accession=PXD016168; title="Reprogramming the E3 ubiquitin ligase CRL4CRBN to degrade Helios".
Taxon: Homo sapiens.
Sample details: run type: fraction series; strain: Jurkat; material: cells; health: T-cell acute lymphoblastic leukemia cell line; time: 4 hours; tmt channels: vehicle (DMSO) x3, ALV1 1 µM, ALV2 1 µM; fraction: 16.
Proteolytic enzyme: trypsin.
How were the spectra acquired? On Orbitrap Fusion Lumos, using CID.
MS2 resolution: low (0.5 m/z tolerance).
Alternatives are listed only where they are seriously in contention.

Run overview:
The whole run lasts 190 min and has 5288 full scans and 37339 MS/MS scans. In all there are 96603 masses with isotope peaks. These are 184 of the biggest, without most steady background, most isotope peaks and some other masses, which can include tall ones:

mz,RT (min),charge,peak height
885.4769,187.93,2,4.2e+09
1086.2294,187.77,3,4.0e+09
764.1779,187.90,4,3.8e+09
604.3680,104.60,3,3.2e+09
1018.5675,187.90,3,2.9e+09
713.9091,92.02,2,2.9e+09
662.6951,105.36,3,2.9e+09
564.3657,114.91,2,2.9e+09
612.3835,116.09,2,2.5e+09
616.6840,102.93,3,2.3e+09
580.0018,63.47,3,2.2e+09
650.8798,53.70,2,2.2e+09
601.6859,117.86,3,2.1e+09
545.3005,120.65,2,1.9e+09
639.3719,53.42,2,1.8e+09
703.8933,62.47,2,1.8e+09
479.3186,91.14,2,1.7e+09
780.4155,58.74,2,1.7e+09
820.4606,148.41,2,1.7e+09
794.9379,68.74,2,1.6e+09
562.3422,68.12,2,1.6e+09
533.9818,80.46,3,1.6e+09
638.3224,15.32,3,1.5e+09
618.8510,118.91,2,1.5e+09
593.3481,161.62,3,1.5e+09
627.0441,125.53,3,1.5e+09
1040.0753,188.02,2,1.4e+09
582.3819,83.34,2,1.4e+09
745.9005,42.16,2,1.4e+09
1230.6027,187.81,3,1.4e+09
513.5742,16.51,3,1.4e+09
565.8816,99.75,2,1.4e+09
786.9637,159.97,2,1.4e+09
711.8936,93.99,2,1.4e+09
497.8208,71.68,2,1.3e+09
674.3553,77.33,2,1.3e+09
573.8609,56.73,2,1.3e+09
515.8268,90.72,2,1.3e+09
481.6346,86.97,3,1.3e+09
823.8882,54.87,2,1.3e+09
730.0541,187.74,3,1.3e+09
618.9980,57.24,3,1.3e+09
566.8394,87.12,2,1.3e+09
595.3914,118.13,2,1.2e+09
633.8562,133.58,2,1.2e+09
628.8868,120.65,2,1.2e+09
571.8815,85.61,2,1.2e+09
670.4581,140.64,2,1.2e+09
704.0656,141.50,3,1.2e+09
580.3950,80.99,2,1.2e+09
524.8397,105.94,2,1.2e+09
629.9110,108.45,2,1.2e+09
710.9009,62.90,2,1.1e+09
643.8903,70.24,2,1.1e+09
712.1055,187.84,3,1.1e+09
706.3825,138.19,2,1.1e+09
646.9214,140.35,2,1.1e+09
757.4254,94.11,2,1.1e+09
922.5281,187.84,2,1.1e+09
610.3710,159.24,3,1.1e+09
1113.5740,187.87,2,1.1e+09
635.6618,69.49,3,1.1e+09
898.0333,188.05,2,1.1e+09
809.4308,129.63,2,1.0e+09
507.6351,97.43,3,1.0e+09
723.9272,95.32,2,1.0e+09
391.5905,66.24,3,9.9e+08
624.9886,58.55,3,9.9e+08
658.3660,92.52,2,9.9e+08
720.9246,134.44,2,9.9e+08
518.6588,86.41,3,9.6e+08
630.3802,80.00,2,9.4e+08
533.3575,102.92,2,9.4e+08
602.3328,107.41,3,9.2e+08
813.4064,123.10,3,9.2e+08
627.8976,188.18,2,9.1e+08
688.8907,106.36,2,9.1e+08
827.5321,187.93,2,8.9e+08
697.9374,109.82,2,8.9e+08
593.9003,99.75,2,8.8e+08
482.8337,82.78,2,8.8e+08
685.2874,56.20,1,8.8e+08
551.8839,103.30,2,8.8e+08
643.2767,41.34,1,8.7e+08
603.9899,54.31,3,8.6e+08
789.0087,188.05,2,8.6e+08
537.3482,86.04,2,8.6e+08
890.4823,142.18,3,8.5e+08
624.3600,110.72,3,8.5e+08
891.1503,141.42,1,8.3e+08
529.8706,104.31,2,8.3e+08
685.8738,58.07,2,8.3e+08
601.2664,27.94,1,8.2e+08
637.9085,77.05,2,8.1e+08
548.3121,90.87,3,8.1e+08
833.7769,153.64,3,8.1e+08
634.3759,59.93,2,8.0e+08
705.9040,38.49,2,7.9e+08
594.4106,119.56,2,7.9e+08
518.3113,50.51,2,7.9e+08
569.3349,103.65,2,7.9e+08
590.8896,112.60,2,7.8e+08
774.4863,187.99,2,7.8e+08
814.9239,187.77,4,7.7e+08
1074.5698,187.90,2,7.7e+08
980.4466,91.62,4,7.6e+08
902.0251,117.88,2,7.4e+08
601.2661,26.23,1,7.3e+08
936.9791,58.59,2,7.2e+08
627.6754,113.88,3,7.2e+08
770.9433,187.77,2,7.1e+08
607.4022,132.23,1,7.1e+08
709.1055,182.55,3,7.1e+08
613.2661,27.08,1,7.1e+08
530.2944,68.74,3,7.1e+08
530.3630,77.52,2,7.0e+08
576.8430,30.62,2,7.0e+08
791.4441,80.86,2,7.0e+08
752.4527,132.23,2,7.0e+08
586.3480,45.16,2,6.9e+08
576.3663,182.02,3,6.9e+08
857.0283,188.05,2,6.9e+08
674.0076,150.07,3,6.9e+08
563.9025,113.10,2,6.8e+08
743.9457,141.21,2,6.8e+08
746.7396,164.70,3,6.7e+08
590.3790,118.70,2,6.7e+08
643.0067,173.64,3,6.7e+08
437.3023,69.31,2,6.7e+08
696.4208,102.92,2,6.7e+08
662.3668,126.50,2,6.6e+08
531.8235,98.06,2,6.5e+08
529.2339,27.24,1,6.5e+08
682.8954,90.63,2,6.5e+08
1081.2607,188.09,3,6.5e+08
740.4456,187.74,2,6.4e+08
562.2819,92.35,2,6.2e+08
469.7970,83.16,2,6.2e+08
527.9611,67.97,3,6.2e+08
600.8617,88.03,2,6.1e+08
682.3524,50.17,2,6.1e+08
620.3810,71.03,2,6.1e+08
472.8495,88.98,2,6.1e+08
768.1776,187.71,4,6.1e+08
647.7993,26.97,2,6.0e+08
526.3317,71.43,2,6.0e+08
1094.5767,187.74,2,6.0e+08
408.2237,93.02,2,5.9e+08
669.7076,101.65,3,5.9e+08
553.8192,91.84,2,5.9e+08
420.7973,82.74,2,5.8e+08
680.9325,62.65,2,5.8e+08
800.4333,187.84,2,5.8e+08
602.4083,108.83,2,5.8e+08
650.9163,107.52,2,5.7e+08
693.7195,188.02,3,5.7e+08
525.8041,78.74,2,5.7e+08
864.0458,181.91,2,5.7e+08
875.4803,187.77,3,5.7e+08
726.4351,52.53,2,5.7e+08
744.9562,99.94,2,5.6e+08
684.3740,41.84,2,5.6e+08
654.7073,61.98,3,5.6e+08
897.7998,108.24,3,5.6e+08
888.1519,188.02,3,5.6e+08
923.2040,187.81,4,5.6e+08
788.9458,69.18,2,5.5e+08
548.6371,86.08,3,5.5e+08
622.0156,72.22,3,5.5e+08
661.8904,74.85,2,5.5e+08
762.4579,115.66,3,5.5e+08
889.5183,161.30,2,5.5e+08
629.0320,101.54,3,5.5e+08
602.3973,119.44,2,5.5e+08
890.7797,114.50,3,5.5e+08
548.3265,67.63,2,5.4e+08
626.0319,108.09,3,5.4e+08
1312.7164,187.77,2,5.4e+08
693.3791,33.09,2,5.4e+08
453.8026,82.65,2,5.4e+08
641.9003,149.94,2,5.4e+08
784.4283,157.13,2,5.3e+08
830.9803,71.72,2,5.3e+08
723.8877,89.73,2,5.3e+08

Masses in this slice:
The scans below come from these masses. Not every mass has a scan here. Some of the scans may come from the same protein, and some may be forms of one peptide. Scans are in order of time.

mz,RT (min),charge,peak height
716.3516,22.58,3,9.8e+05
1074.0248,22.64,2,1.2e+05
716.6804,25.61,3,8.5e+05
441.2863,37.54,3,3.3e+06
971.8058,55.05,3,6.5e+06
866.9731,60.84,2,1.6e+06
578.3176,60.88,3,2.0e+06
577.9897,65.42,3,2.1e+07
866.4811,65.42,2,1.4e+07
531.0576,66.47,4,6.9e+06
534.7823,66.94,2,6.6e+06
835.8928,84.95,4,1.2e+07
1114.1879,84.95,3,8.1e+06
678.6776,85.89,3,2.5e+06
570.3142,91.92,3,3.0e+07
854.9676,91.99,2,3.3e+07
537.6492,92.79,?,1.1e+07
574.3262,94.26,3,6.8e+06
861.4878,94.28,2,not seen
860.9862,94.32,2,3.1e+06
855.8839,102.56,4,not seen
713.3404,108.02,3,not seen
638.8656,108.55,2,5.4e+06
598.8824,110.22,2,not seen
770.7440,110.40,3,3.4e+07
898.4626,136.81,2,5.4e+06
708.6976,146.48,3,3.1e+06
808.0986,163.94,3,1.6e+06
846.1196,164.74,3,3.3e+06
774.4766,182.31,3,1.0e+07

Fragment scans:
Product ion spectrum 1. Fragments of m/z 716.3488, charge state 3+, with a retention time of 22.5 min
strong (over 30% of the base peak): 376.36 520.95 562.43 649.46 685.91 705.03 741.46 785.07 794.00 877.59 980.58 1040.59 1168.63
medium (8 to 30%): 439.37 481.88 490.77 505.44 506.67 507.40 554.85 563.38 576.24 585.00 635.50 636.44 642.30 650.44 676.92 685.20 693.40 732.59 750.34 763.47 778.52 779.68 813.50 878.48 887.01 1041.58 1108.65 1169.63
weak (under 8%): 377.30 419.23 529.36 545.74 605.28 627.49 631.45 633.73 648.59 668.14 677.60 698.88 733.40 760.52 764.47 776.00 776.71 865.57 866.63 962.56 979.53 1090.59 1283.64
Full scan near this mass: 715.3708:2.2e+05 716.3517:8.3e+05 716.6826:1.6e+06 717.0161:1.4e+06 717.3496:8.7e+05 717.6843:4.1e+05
Interpreted peaks: 376.36 -> y1, 505.44 -> y2, 562.43 -> y3, 649.46 -> y4, 778.52 -> y5, 865.57 -> y6, 979.53 -> y7, 507.40 -> b2, 635.50 -> b3, 763.47 -> b4, 439.37 -> b5^2+, 1040.59 -> b6, 520.95 -> b6^2+, 1168.63 -> b7, 585.00 -> b7^2+, 642.30 -> b8^2+, 750.34 -> b10^2+, 631.45 -> y4-H2O, 760.52 -> y5-H2O, 962.56 -> y7-NH3, 1090.59 -> y8-NH3, 877.59 -> b5 or b13-H2O^2+, 377.30 -> y1 iso1, 563.38 -> y3 iso1, 650.44 -> y4 iso1, 764.47 -> b4 iso1, 779.68 -> y5 iso1, 866.63 -> y6 iso1, 1041.58 -> b6 iso1, 1169.63 -> b7 iso1
Peptide: (+229.16)-NYQQNYQNSESGEK(+229.16)
Confidence: 99%
Source protein: Y-box-binding protein 1 (YBX1, P67809)

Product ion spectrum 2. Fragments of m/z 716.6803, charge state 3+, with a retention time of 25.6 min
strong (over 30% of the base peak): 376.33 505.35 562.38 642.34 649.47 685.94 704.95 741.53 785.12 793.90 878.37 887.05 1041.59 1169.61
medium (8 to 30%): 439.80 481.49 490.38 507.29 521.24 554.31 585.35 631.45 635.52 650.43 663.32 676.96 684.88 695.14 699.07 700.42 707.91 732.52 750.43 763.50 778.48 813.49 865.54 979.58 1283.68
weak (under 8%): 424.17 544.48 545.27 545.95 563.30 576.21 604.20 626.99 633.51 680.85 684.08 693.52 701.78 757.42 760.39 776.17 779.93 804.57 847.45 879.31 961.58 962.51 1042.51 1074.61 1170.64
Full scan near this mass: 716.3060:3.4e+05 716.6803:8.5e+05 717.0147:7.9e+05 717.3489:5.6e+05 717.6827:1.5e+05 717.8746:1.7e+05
Against scan 1, the neutral mass is about 0.99 Da heavier. Recurring here: that scan's b10^2+, y1, y2, y3, y4, y5, y6 and y7.
Interpreted peaks: 376.33 -> y1, 505.35 -> y2, 562.38 -> y3, 649.47 -> y4, 778.48 -> y5, 865.54 -> y6, 979.58 -> y7, 554.31 -> y8^2+, 693.52 -> y10^2+, 757.42 -> y11^2+, 507.29 -> b2, 763.50 -> b4, 439.80 -> b5^2+, 1041.59 -> b6, 1169.61 -> b7, 585.35 -> b7^2+, 1283.68 -> b8, 642.34 -> b8^2+, 685.94 -> b9^2+, 750.43 -> b10^2+, 793.90 -> b11^2+, 887.05 -> b13^2+, 544.48 -> y3-H2O, 631.45 -> y4-H2O, 760.39 -> y5-H2O, 847.45 -> y6-H2O, 961.58 -> y7-H2O, 481.49 -> y7-H2O^2+, 626.99 -> y9-H2O^2+, 633.51 -> b8-H2O^2+, 676.96 -> b9-H2O^2+, 741.53 -> b10-H2O^2+, 785.12 -> b11-H2O^2+, 813.49 -> b12-H2O^2+, 490.38 -> y7^2+ or b2-NH3, 878.37 -> b5 or b13-H2O^2+, 563.30 -> y3 iso1, 650.43 -> y4 iso1, 1042.51 -> b6 iso1, 1170.64 -> b7 iso1
Peptide: (+229.16)-NYQQN(+0.98)YQNSESGEK(+229.16)
Confidence: 90%
Source protein: Y-box-binding protein 1 (YBX1, P67809)

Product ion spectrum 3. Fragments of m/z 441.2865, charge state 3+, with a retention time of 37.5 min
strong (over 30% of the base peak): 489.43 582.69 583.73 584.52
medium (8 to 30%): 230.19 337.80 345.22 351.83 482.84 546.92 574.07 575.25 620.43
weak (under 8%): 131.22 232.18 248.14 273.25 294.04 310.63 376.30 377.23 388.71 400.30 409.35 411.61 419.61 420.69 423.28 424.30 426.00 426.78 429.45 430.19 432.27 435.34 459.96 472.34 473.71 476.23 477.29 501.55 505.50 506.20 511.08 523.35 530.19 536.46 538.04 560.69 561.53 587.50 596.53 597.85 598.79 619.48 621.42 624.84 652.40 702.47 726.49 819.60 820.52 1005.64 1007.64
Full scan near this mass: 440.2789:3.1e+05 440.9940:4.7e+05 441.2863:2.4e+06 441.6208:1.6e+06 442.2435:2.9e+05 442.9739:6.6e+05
Interpreted peaks: 376.30 -> y1, 430.19 -> b5^2+, 435.34 -> precursor-H2O^3+
Peptide: (+229.16)-FLGRRSK(+229.16)
Confidence: 50%
Source protein: Unconventional myosin-XVIIIb (MYO18B, Q8IUG5) (or a close relative), if the peptide is right

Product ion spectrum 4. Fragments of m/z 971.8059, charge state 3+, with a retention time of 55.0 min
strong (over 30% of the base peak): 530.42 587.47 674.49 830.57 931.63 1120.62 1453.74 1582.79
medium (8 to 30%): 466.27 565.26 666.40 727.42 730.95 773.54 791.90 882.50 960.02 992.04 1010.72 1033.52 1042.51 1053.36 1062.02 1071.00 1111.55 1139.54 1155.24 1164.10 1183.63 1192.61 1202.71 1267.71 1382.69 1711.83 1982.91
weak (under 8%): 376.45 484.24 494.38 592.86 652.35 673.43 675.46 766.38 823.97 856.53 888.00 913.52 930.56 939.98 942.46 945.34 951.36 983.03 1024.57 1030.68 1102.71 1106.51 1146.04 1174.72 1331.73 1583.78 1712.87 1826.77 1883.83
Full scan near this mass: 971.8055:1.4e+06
Interpreted peaks: none made
Peptide: no reliable match

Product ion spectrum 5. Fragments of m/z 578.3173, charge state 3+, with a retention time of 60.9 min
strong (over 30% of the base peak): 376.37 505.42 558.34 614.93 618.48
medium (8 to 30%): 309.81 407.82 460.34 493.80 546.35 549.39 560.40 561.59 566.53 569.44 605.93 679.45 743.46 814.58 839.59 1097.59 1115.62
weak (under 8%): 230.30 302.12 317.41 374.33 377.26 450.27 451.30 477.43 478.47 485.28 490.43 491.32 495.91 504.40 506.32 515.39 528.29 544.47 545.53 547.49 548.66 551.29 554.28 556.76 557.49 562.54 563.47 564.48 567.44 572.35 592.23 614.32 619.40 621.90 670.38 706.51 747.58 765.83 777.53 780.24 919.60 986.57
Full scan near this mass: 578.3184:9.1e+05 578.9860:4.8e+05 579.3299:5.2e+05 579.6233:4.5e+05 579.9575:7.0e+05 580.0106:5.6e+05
Interpreted peaks: 376.37 -> y1, 505.42 -> y2, 618.48 -> y3, 309.81 -> y3^2+, 747.58 -> y4, 374.33 -> y4^2+, 919.60 -> y6, 460.34 -> y6^2+, 495.91 -> y7^2+, 560.40 -> y8^2+, 743.46 -> b5, 814.58 -> b6, 407.82 -> b6^2+, 986.57 -> b8, 493.80 -> b8^2+, 1115.62 -> b9, 558.34 -> b9^2+, 614.93 -> b10^2+, 679.45 -> b11^2+, 1097.59 -> b9-H2O, 549.39 -> b9-H2O^2+, 605.93 -> b10-H2O^2+, 377.26 -> y1 iso1, 506.32 -> y2 iso1, 619.40 -> y3 iso1
Peptide: (+229.16)-AALEEAN(+0.98)GEIEK(+229.16)
Confidence: 95%
Source protein: Mixed lineage kinase domain-like protein (MLKL, Q8NB16)

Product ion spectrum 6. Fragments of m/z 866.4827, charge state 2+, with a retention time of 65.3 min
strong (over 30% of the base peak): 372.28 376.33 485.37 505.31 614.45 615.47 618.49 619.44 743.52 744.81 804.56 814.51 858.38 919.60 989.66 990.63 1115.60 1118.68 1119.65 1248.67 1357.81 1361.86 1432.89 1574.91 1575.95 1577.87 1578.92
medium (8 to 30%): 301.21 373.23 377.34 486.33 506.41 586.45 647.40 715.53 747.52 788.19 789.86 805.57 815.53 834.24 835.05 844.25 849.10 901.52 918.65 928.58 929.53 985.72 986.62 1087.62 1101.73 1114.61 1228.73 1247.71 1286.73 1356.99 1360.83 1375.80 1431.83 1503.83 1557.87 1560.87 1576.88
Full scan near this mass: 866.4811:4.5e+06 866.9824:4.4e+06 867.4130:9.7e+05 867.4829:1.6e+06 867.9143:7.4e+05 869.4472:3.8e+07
Relative to scan 5, the neutral mass is about 0.98 Da lighter. Shared peaks include scan 5's b5, b6, y1, y2, y3 and y4.
Interpreted peaks: 376.33 -> y1, 505.31 -> y2, 618.49 -> y3, 747.52 -> y4, 804.56 -> y5, 918.65 -> y6, 989.66 -> y7, 1118.68 -> y8, 1247.71 -> y9, 1360.83 -> y10, 1431.83 -> y11, 301.21 -> b1, 372.28 -> b2, 485.37 -> b3, 614.45 -> b4, 743.52 -> b5, 814.51 -> b6, 928.58 -> b7, 985.72 -> b8, 1114.61 -> b9, 901.52 -> y6-NH3, 1101.73 -> y8-NH3, 586.45 -> a4, 715.53 -> a5, 858.38 -> precursor-NH3^2+, 373.23 -> b2 iso1, 377.34 -> y1 iso1, 486.33 -> b3 iso1, 506.41 -> y2 iso1
Peptide: (+229.16)-AALEEANGEIEK(+229.16)
Confidence: 99%
Source protein: Mixed lineage kinase domain-like protein (MLKL, Q8NB16)

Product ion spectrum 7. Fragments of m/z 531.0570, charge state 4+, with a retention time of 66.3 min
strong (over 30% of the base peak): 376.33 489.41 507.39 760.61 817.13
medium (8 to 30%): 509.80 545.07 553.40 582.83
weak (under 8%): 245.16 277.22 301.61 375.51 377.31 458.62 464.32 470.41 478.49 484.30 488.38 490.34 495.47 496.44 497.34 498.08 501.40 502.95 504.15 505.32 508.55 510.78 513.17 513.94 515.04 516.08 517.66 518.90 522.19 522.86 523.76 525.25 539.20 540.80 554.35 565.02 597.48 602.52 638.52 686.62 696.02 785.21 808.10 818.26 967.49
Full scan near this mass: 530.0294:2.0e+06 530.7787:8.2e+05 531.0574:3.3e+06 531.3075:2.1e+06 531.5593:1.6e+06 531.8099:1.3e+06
Interpreted peaks: 376.33 -> y1, 489.41 -> y2, 245.16 -> y2^2+, 602.52 -> y3, 785.21 -> y12^2+, 553.40 -> b3, 277.22 -> b3^2+, 638.52 -> b10^2+, 696.02 -> b11^2+, 760.61 -> b12^2+, 507.39 -> b12^3+, 817.13 -> b13^2+, 582.83 -> b14^3+, 525.25 -> a3, 545.07 -> b13^3+ or b8^2+, 377.31 -> y1 iso1, 490.34 -> y2 iso1, 554.35 -> b3 iso1
Peptide: (+229.16)-AHDPSVRPSVDEILK(+229.16)
Confidence: 99%
Source protein: Mixed lineage kinase domain-like protein (MLKL, Q8NB16)

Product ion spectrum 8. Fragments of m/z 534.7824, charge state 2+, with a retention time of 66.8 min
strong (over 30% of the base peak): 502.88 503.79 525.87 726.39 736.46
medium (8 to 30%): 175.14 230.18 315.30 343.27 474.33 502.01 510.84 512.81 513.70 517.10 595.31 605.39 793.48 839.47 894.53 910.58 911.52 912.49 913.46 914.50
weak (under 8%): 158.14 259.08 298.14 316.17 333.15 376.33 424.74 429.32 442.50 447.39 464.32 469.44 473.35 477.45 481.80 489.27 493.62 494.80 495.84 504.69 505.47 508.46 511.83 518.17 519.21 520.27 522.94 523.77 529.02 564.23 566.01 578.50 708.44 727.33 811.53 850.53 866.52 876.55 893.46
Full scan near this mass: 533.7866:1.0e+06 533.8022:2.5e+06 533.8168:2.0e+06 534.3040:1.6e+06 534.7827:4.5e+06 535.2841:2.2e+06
Interpreted peaks: 175.14 -> y1, 333.15 -> y3, 464.32 -> y4, 595.31 -> y5, 298.14 -> y5^2+, 726.39 -> y6, 343.27 -> b1, 474.33 -> b2, 605.39 -> b3, 736.46 -> b4, 793.48 -> b5, 894.53 -> b6, 158.14 -> y1-NH3, 876.55 -> b6-H2O, 315.30 -> a1, 866.52 -> a6, 525.87 -> precursor-H2O^2+, 727.33 -> y6 iso1
Peptide: (+229.16)-IMMMGTR
Confidence: 99%
Source protein: Ubiquitin-like domain-containing CTD phosphatase 1 (UBLCP1, Q8WVY7)

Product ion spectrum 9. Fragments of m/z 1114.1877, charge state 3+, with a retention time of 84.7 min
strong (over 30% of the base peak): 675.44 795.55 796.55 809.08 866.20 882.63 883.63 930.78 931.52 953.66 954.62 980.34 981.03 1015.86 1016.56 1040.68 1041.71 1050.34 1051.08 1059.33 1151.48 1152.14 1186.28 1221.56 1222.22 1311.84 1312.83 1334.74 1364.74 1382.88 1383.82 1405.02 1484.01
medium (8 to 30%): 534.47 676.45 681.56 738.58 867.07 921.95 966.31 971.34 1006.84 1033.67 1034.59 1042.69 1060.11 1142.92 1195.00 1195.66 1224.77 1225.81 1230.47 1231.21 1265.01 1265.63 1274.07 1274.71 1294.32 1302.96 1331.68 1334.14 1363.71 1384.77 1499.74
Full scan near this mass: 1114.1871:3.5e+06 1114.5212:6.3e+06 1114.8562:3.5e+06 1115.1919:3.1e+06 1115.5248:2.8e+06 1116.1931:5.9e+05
Interpreted peaks: 534.47 -> y3, 681.56 -> y4, 738.58 -> y5, 795.55 -> y6, 882.63 -> y7, 953.66 -> y8, 1040.68 -> y9, 1224.77 -> y11, 1311.84 -> y12, 1382.88 -> y13, 675.44 -> b4, 1033.67 -> b8, 1363.71 -> b11, 866.20 -> b14^2+, 930.78 -> b15^2+, 980.34 -> b16^2+, 1015.86 -> b17^2+, 1059.33 -> b18^2+, 1151.48 -> b20^2+, 1195.00 -> b21^2+, 1230.47 -> b22^2+, 1016.56 -> b8-NH3, 676.45 -> b4 iso1, 883.63 -> y7 iso1, 954.62 -> y8 iso1, 1225.81 -> y11 iso1
Peptide: (+229.16)-DSQDASAEQSDHDDEVASLASASGGFGTK(+229.16)
Confidence: 99%
Source protein: Enhancer of mRNA-decapping protein 4 (EDC4, Q6P2E9)

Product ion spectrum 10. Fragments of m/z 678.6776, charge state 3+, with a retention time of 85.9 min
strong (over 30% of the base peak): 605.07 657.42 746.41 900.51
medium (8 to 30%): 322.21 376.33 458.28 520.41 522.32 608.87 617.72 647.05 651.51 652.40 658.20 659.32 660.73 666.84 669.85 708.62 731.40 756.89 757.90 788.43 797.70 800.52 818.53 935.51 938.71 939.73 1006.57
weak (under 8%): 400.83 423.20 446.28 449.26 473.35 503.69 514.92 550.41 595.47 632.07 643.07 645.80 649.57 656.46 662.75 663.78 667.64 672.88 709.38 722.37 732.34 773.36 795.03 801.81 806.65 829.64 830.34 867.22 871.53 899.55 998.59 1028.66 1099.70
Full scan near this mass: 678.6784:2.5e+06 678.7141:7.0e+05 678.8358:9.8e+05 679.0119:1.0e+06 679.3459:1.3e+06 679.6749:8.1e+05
Interpreted peaks: 423.20 -> y3, 522.32 -> y4, 659.32 -> y5, 788.43 -> y6, 935.51 -> y7, 1006.57 -> y8, 608.87 -> y10^2+, 652.40 -> y11^2+, 795.03 -> y14^2+, 446.28 -> b2, 731.40 -> b5, 818.53 -> b6, 458.28 -> b7^2+, 1028.66 -> b8, 514.92 -> b8^2+, 1099.70 -> b9, 550.41 -> b9^2+, 756.89 -> b12^2+, 806.65 -> b13^2+, 800.52 -> b6-H2O, 797.70 -> b13-H2O^2+, 732.34 -> b5 iso1
Peptide: (+229.16)-TDLGDSPLAFEHVM(+15.99)TR
Confidence: 99%
Source protein: Sortilin-related receptor (SORL1, Q92673)

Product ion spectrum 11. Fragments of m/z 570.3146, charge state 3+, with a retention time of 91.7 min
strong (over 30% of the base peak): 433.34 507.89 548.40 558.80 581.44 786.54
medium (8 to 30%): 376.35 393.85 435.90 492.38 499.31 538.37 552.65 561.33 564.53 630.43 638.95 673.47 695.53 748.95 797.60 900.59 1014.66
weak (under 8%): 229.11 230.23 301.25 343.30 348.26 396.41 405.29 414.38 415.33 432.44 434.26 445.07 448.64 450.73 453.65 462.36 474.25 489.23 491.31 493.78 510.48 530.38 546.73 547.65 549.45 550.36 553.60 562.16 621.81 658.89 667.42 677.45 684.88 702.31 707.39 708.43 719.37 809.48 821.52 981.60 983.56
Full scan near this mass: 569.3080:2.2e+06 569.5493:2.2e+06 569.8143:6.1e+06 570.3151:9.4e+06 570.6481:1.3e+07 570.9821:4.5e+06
Interpreted peaks: 376.35 -> y1, 433.34 -> y2, 548.40 -> y3, 695.53 -> y4, 348.26 -> y4^2+, 809.48 -> y5, 405.29 -> y5^2+, 462.36 -> y6^2+, 673.47 -> b4, 786.54 -> b5, 393.85 -> b5^2+, 900.59 -> b6, 1014.66 -> b7, 507.89 -> b7^2+, 581.44 -> b8^2+, 638.95 -> b9^2+, 667.42 -> b10^2+, 677.45 -> y4-H2O, 564.53 -> precursor-H2O^3+, 434.26 -> y2 iso1, 549.45 -> y3 iso1
Peptide: (+229.16)-NTIDINNFDGK(+229.16)
Confidence: 99%
Source protein: TATA-binding protein-associated factor 172 (BTAF1, O14981)

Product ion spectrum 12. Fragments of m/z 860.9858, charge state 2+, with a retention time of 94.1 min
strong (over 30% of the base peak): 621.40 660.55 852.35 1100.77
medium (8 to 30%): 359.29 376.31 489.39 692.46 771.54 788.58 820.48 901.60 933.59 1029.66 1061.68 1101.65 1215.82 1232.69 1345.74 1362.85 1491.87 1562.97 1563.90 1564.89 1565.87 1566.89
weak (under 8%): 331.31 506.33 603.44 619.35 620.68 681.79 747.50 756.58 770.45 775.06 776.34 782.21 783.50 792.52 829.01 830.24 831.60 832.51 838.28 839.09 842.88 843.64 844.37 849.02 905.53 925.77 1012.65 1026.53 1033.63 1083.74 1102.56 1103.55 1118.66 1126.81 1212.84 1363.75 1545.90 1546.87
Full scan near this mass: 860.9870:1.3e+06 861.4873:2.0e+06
Interpreted peaks: 376.31 -> y1, 489.39 -> y2, 660.55 -> y4, 788.58 -> y5, 901.60 -> y6, 1029.66 -> y7, 1100.77 -> y8, 1215.82 -> y9, 1362.85 -> y10, 359.29 -> b1, 506.33 -> b2, 621.40 -> b3, 692.46 -> b4, 820.48 -> b5, 933.59 -> b6, 1061.68 -> b7, 1118.66 -> b8, 1232.69 -> b9, 1345.74 -> b10, 771.54 -> y5-NH3, 1012.65 -> y7-NH3, 1083.74 -> y8-NH3, 331.31 -> a1, 792.52 -> a5, 905.53 -> a6, 1033.63 -> a7, 852.35 -> precursor-H2O^2+, 1363.75 -> y10 iso1
Peptide: (+229.16)-EFDAQLQGNLK(+229.16)
Confidence: 99%
Source protein: DNA repair protein RAD51 homolog 2 (RAD51B, O15315)

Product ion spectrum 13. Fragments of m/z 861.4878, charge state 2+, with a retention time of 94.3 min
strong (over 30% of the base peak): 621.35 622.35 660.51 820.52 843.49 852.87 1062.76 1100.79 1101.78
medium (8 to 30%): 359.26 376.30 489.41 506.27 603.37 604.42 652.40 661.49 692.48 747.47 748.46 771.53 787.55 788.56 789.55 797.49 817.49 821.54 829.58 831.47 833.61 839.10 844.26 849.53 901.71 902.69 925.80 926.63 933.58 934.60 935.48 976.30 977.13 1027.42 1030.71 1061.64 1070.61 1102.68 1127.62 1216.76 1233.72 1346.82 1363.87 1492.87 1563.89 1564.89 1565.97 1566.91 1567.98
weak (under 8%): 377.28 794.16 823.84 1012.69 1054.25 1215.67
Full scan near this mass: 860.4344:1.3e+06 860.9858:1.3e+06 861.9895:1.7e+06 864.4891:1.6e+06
Interpreted peaks: 376.30 -> y1, 489.41 -> y2, 660.51 -> y4, 788.56 -> y5, 901.71 -> y6, 1100.79 -> y8, 359.26 -> b1, 506.27 -> b2, 621.35 -> b3, 692.48 -> b4, 820.52 -> b5, 933.58 -> b6, 1061.64 -> b7, 771.53 -> y5-NH3, 1012.69 -> y7-NH3, 603.37 -> b3-H2O, 852.87 -> precursor-NH3^2+, 377.28 -> y1 iso1, 622.35 -> b3 iso1, 661.49 -> y4 iso1
Peptide: (+229.16)-EFDAQLQGNLK(+229.16) at M+1
Confidence: 70%
Other contenders: (+229.16)-EFDAQLQGN(+0.98)LK(+229.16), probability 15%; (+229.16)-EFDAQ(+0.98)LQGNLK(+229.16), probability 10%
The 1 Da shift has two readings: isotope or deamidation.
Source protein: DNA repair protein RAD51 homolog 2 (RAD51B, O15315)

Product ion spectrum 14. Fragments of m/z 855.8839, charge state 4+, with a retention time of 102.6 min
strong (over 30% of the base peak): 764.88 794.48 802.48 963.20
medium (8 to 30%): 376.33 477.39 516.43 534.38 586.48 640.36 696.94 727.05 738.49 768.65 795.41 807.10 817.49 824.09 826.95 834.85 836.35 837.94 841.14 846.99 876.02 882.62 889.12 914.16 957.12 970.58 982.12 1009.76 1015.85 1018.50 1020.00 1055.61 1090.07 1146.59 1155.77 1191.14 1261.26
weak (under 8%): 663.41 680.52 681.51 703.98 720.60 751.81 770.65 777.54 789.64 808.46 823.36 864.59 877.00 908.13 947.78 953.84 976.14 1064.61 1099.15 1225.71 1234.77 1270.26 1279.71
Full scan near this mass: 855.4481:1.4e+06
Interpreted peaks: none made
Peptide: not identified

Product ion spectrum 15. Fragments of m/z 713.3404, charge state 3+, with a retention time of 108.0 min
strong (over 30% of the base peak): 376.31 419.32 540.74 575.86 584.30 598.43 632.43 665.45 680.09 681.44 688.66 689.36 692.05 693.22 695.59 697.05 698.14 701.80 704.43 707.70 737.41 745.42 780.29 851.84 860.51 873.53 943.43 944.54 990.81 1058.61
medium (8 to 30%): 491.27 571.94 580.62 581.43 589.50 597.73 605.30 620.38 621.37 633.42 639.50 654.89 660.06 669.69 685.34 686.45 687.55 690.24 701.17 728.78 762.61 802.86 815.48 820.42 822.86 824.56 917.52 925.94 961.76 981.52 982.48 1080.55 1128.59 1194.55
Interpreted peaks: 419.32 -> y3, 665.45 -> y5, 780.29 -> y6, 943.43 -> y7, 1080.55 -> y8, 540.74 -> y8^2+, 1194.55 -> y9, 597.73 -> y9^2+, 632.43 -> b4, 745.42 -> b5, 873.53 -> b6, 1058.61 -> b8, 680.09 -> b10^2+, 737.41 -> b11^2+, 802.86 -> b12^2+, 860.51 -> b13^2+, 925.94 -> b14^2+, 589.50 -> b9-H2O^2+ or y9-NH3^2+, 707.70 -> precursor-H2O^3+
Peptide: (+229.16)-AEAMLQANHYDMDMIR
Confidence: 99%
Source protein: Triple functional domain protein (TRIO, O75962)

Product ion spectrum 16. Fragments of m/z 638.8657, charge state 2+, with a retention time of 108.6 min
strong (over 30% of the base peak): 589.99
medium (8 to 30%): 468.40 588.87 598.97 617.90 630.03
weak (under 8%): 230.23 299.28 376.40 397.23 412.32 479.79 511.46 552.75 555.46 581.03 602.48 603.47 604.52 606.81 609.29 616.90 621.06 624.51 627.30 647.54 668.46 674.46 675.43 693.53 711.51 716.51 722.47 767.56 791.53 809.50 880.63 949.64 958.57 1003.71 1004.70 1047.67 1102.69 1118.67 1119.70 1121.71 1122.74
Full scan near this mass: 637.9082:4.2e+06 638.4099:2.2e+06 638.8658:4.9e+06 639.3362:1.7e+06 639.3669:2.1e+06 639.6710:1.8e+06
Interpreted peaks: 468.40 -> y4, 555.46 -> y5, 668.46 -> y6, 767.56 -> y7, 880.63 -> y8, 609.29 -> b3, 722.47 -> b4, 809.50 -> b5, 1102.69 -> b8, 412.32 -> b2-H3PO4, 511.46 -> b3-H3PO4, 624.51 -> b4-H3PO4, 711.51 -> b5-H3PO4, 791.53 -> b5-H2O, 1004.70 -> b8-H3PO4, 589.99 -> precursor-H3PO4^2+, 630.03 -> precursor-H2O^2+
Peptide: (+229.16)-S(+79.97)LVISPPVR
Confidence: 99%
Source protein: Bridging integrator 2 (BIN2, Q9UBW5)

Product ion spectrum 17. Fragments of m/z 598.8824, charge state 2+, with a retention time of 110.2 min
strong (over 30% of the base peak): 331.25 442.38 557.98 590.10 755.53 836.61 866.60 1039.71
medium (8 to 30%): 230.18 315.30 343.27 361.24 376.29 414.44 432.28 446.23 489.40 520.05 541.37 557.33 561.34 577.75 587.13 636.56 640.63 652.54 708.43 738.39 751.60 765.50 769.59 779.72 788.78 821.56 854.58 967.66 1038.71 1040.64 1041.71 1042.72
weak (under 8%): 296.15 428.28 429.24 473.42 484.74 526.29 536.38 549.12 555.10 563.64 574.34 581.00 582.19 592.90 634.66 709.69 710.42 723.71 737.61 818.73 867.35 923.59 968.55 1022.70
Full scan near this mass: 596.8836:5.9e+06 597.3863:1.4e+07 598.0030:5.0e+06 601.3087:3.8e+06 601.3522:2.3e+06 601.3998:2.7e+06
Interpreted peaks: 442.38 -> y4, 769.59 -> y7, 866.60 -> y8, 331.25 -> b1, 428.28 -> b2, 541.37 -> b3, 755.53 -> b5, 1022.70 -> b8, 751.60 -> y7-H2O, 737.61 -> b5-H2O, 590.10 -> precursor-H2O^2+
Peptide: (+229.16)-TPITLLGPR
Confidence: 95%
Source protein: von Willebrand factor C and EGF domain-containing protein (VWCE, Q96DN2)

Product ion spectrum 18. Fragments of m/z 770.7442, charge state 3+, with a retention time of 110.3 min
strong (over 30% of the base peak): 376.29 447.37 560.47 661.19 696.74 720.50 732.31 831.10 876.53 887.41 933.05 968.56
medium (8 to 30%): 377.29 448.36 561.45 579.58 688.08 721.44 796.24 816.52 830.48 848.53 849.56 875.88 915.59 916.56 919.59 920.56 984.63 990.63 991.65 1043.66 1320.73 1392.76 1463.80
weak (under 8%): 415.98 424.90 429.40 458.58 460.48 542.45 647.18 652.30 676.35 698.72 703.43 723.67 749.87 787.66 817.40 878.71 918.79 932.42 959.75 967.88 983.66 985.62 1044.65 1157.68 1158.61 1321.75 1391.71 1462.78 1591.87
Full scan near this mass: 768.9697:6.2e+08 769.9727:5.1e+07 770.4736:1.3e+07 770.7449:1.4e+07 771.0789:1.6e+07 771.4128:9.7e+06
Interpreted peaks: 376.29 -> y1, 447.37 -> y2, 560.47 -> y3, 720.50 -> y4, 848.53 -> y5, 424.90 -> y5^2+, 919.59 -> y6, 990.63 -> y7, 698.72 -> y10^2+, 703.43 -> b4, 816.52 -> b5, 915.59 -> b6, 1043.66 -> b7, 1157.68 -> b8, 579.58 -> b8^2+, 1320.73 -> b9, 661.19 -> b9^2+, 1391.71 -> b10, 696.74 -> b10^2+, 1462.78 -> b11, 732.31 -> b11^2+, 875.88 -> b13^2+, 429.40 -> y2-H2O, 542.45 -> y3-H2O, 830.48 -> y5-H2O, 796.24 -> b12^2+ or y12-NH3^2+, 377.29 -> y1 iso1, 448.36 -> y2 iso1, 561.45 -> y3 iso1, 721.44 -> y4 iso1, 817.40 -> b5 iso1, 849.56 -> y5 iso1, 916.56 -> b6 iso1, 920.56 -> y6 iso1, 991.65 -> y7 iso1, 1044.65 -> b7 iso1, 1321.75 -> b9 iso1
Peptide: (+229.16)-EENTLVQNYAAQC(+57.02)IAK(+229.16)
Confidence: 99%
Source protein: TATA-binding protein-associated factor 172 (BTAF1, O14981)

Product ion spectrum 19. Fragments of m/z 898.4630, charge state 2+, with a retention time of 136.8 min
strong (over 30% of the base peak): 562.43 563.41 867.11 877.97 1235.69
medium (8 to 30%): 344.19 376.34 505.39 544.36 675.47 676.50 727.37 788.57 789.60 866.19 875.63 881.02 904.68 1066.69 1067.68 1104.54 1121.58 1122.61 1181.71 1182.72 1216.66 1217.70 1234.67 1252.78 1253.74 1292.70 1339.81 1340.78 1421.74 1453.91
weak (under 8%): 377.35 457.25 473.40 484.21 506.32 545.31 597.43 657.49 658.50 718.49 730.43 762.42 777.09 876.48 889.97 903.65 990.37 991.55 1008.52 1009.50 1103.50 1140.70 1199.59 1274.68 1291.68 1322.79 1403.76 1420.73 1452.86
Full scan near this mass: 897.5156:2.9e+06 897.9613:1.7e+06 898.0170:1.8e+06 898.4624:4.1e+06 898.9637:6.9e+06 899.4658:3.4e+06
Interpreted peaks: 376.34 -> y1, 505.39 -> y2, 562.43 -> y3, 675.47 -> y4, 788.57 -> y5, 903.65 -> y6, 1066.69 -> y7, 1181.71 -> y8, 1252.78 -> y9, 1339.81 -> y10, 1452.86 -> y11, 344.19 -> b3, 457.25 -> b4, 544.36 -> b5, 730.43 -> b7, 1008.52 -> b9, 1121.58 -> b10, 1234.67 -> b11, 1291.68 -> b12, 1420.73 -> b13, 657.49 -> y4-H2O, 658.50 -> y4-NH3, 1235.69 -> y9-NH3, 1322.79 -> y10-NH3, 597.43 -> b6-H2O, 990.37 -> b9-H2O, 1103.50 -> b10-H2O, 1216.66 -> b11-H2O, 1274.68 -> b12-NH3, 377.35 -> y1 iso1, 506.32 -> y2 iso1, 563.41 -> y3 iso1
Peptide: DEVLSADYDLLGEK(+229.16)
Confidence: 99%
Source protein: Polycomb protein EED (EED, O75530)

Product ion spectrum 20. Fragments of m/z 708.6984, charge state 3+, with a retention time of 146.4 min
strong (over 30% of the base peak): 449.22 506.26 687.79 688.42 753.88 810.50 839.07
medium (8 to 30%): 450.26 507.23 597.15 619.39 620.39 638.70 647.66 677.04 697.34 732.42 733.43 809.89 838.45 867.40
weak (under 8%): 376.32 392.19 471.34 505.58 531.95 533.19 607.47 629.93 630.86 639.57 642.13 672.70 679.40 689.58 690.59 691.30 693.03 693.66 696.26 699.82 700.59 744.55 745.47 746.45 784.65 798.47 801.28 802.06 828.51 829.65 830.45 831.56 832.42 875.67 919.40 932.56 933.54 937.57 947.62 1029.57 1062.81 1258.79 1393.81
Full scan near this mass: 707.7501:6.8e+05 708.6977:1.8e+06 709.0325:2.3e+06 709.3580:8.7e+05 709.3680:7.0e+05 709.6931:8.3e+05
Interpreted peaks: 392.19 -> y3, 449.22 -> y4, 506.26 -> y5, 619.39 -> y6, 732.42 -> y7, 831.56 -> y8, 932.56 -> y9, 471.34 -> b2, 828.51 -> b5, 1029.57 -> b7, 597.15 -> b8^2+, 647.66 -> b9^2+, 697.34 -> b10^2+, 753.88 -> b11^2+, 809.89 -> b12^2+, 838.45 -> b13^2+, 867.40 -> b14^2+, 687.79 -> b10-H2O^2+, 450.26 -> y4 iso1, 507.23 -> y5 iso1, 620.39 -> y6 iso1, 733.43 -> y7 iso1, 832.42 -> y8 iso1, 933.54 -> y9 iso1
Peptide: (+229.16)-LQPMESNYTVLIGGC(+57.02)GR
Confidence: 99%
Source protein: Pentatricopeptide repeat-containing protein 1, mitochondrial (PTCD1, O75127)

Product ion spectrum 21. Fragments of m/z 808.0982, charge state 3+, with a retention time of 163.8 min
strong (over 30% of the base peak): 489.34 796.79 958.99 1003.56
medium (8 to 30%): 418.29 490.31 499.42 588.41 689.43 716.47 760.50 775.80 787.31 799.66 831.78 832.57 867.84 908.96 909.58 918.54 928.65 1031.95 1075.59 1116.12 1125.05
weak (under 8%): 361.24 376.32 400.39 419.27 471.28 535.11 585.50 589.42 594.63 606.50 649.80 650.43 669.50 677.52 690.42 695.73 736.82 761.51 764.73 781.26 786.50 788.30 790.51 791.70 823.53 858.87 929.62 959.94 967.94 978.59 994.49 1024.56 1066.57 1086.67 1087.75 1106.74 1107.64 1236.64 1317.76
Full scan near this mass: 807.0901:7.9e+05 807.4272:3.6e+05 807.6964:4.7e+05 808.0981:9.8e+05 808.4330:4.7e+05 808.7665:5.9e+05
Interpreted peaks: 361.24 -> y3, 418.29 -> y4, 489.34 -> y5, 588.41 -> y6, 689.43 -> y7, 760.50 -> y8, 978.59 -> y10, 1106.74 -> y11, 499.42 -> b3, 928.65 -> b7, 1086.67 -> b9, 796.79 -> b13^2+, 867.84 -> b15^2+, 1031.95 -> b19^2+, 1125.05 -> b21^2+, 669.50 -> b5-H2O, 908.96 -> b16-H2O^2+, 958.99 -> b17-H2O^2+, 419.27 -> y4 iso1, 490.31 -> y5 iso1, 589.42 -> y6 iso1, 690.42 -> y7 iso1, 929.62 -> b7 iso1, 1107.64 -> y11 iso1
Peptide: (+229.16)-GLVSTLQSATEQM(+15.99)AATVAGSVR
Confidence: 99%
Source protein: Enhancer of mRNA-decapping protein 4 (EDC4, Q6P2E9)

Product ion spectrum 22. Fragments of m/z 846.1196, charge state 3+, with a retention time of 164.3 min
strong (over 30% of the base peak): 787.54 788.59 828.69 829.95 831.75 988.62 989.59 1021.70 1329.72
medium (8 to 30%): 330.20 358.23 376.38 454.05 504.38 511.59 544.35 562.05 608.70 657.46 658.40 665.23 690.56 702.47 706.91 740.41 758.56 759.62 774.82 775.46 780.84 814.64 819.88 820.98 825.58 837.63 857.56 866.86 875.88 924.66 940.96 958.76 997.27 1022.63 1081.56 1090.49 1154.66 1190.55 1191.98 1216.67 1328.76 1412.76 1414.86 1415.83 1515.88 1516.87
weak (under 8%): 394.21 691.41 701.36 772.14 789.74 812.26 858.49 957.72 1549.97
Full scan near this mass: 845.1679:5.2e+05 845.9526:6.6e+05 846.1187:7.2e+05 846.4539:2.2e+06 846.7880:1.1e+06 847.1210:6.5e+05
Interpreted peaks: 376.38 -> y1, 504.38 -> y2, 690.56 -> y3, 787.54 -> y4, 394.21 -> y4^2+, 924.66 -> y5, 1021.70 -> y6, 562.05 -> y7^2+, 774.82 -> y11^2+, 940.96 -> y14^2+, 997.27 -> y15^2+, 665.23 -> y15^3+, 1090.49 -> y16^2+, 544.35 -> b2, 657.46 -> b3, 857.56 -> b5, 988.62 -> b6, 1414.86 -> b10, 1515.88 -> b11, 875.88 -> b13^2+, 740.41 -> b4-H2O, 330.20 -> a1, 358.23 -> b1 or y1-H2O, 758.56 -> b4 or b11^2+, 658.40 -> b3 iso1, 788.59 -> y4 iso1, 858.49 -> b5 iso1, 989.59 -> b6 iso1, 1022.63 -> y6 iso1, 1415.83 -> b10 iso1
Peptide: (+229.16)-QWLTVMPAEETPHPWQK(+229.16)
Confidence: 99%
Source protein: Pentatricopeptide repeat-containing protein 1, mitochondrial (PTCD1, O75127)

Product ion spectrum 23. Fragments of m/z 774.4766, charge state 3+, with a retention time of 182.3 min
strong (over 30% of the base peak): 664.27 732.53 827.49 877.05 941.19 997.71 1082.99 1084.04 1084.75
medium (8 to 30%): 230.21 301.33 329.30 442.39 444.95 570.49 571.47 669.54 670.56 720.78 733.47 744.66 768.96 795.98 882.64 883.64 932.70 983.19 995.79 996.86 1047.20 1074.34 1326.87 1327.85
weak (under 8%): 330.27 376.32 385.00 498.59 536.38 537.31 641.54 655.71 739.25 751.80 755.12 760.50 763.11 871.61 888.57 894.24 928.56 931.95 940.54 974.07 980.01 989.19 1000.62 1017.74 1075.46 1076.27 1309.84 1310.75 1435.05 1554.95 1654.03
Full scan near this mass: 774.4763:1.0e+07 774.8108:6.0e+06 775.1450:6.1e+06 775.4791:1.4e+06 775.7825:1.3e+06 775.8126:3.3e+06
Interpreted peaks: 376.32 -> y1, 536.38 -> y2, 732.53 -> y4, 888.57 -> y5, 444.95 -> y5^2+, 1017.74 -> y6, 1326.87 -> y9, 664.27 -> y9^2+, 720.78 -> y10^2+, 827.49 -> y12^2+, 940.54 -> y14^2+, 329.30 -> b1, 442.39 -> b2, 570.49 -> b3, 669.54 -> b4, 882.64 -> b6, 995.79 -> b7, 795.98 -> b12^2+, 871.61 -> y5-NH3, 1000.62 -> y6-NH3, 1309.84 -> y9-NH3, 301.33 -> a1, 641.54 -> a4, 571.47 -> b3 iso1, 670.56 -> b4 iso1, 733.47 -> y4 iso1, 883.64 -> b6 iso1
Peptide: (+229.16)-VLQVVNLPIVERPVC(+57.02)K(+229.16)
Confidence: 50%
Other contenders: (+229.16)-VLQVVNLPLVERPVC(+57.02)K(+229.16), probability 50%
Leucine and isoleucine cannot be told apart here.
Source protein: Prothrombin (F2, P00735, Bos taurus), a common contaminant

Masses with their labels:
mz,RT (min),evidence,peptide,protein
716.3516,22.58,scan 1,(+229.16)-NYQQNYQNSESGEK(+229.16),YBX1
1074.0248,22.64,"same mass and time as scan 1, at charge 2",(+229.16)-NYQQNYQNSESGEK(+229.16),YBX1
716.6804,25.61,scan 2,(+229.16)-NYQQN(+0.98)YQNSESGEK(+229.16),YBX1
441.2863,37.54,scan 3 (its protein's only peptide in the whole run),(+229.16)-FLGRRSK(+229.16) (uncertain),"MYO18B (or a close relative), if the peptide is right (rests on one peptide)"
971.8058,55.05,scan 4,unknown,-
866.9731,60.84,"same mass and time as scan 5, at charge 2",(+229.16)-AALEEAN(+0.98)GEIEK(+229.16),MLKL
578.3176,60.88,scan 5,(+229.16)-AALEEAN(+0.98)GEIEK(+229.16),MLKL
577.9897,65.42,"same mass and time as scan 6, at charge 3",(+229.16)-AALEEANGEIEK(+229.16),MLKL
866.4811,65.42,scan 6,(+229.16)-AALEEANGEIEK(+229.16),MLKL
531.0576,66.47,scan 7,(+229.16)-AHDPSVRPSVDEILK(+229.16),MLKL
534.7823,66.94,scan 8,(+229.16)-IMMMGTR,UBLCP1
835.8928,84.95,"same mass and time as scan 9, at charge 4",(+229.16)-DSQDASAEQSDHDDEVASLASASGGFGTK(+229.16),EDC4
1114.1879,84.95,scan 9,(+229.16)-DSQDASAEQSDHDDEVASLASASGGFGTK(+229.16),EDC4
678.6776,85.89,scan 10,(+229.16)-TDLGDSPLAFEHVM(+15.99)TR,SORL1
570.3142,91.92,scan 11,(+229.16)-NTIDINNFDGK(+229.16),BTAF1
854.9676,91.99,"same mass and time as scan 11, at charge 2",(+229.16)-NTIDINNFDGK(+229.16),BTAF1
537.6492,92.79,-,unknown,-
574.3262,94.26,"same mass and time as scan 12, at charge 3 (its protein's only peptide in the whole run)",(+229.16)-EFDAQLQGNLK(+229.16),RAD51B (rests on one peptide)
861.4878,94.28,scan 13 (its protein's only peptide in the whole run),(+229.16)-EFDAQLQGNLK(+229.16) at M+1 (uncertain),RAD51B (rests on one peptide)
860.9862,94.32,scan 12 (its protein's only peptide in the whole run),(+229.16)-EFDAQLQGNLK(+229.16),RAD51B (rests on one peptide)
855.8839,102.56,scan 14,unknown,-
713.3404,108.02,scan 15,(+229.16)-AEAMLQANHYDMDMIR,TRIO
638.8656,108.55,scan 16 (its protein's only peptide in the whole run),(+229.16)-S(+79.97)LVISPPVR,BIN2 (rests on one peptide)
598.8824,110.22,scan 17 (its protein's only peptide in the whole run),(+229.16)-TPITLLGPR,VWCE (rests on one peptide)
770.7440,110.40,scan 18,(+229.16)-EENTLVQNYAAQC(+57.02)IAK(+229.16),BTAF1
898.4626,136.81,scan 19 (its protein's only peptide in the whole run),DEVLSADYDLLGEK(+229.16),EED (rests on one peptide)
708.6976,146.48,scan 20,(+229.16)-LQPMESNYTVLIGGC(+57.02)GR,PTCD1
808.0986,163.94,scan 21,(+229.16)-GLVSTLQSATEQM(+15.99)AATVAGSVR,EDC4
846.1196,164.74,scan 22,(+229.16)-QWLTVMPAEETPHPWQK(+229.16),PTCD1
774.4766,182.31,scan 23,(+229.16)-VLQVVNLPIVERPVC(+57.02)K(+229.16) (I or L uncertain),"F2 of Bos taurus, a contaminant"

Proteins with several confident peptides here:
- Scans 5, 6 and 7: 2 peptides of Mixed lineage kinase domain-like protein (MLKL, Q8NB16). These scans cover residues 67-78 and 450-464 of its 471 residues.
- Scans 9 and 21: 2 peptides of Enhancer of mRNA-decapping protein 4 (EDC4, Q6P2E9). These scans cover residues 870-898 and 1176-1197 of its 1401 residues.
- Scans 11 and 18: 2 peptides of TATA-binding protein-associated factor 172 (BTAF1, O14981). These scans cover residues 888-903 and 1059-1069 of its 1849 residues.
- Scans 20 and 22: 2 peptides of Pentatricopeptide repeat-containing protein 1, mitochondrial (PTCD1, O75127). These scans cover residues 169-185 and 660-676 of its 700 residues.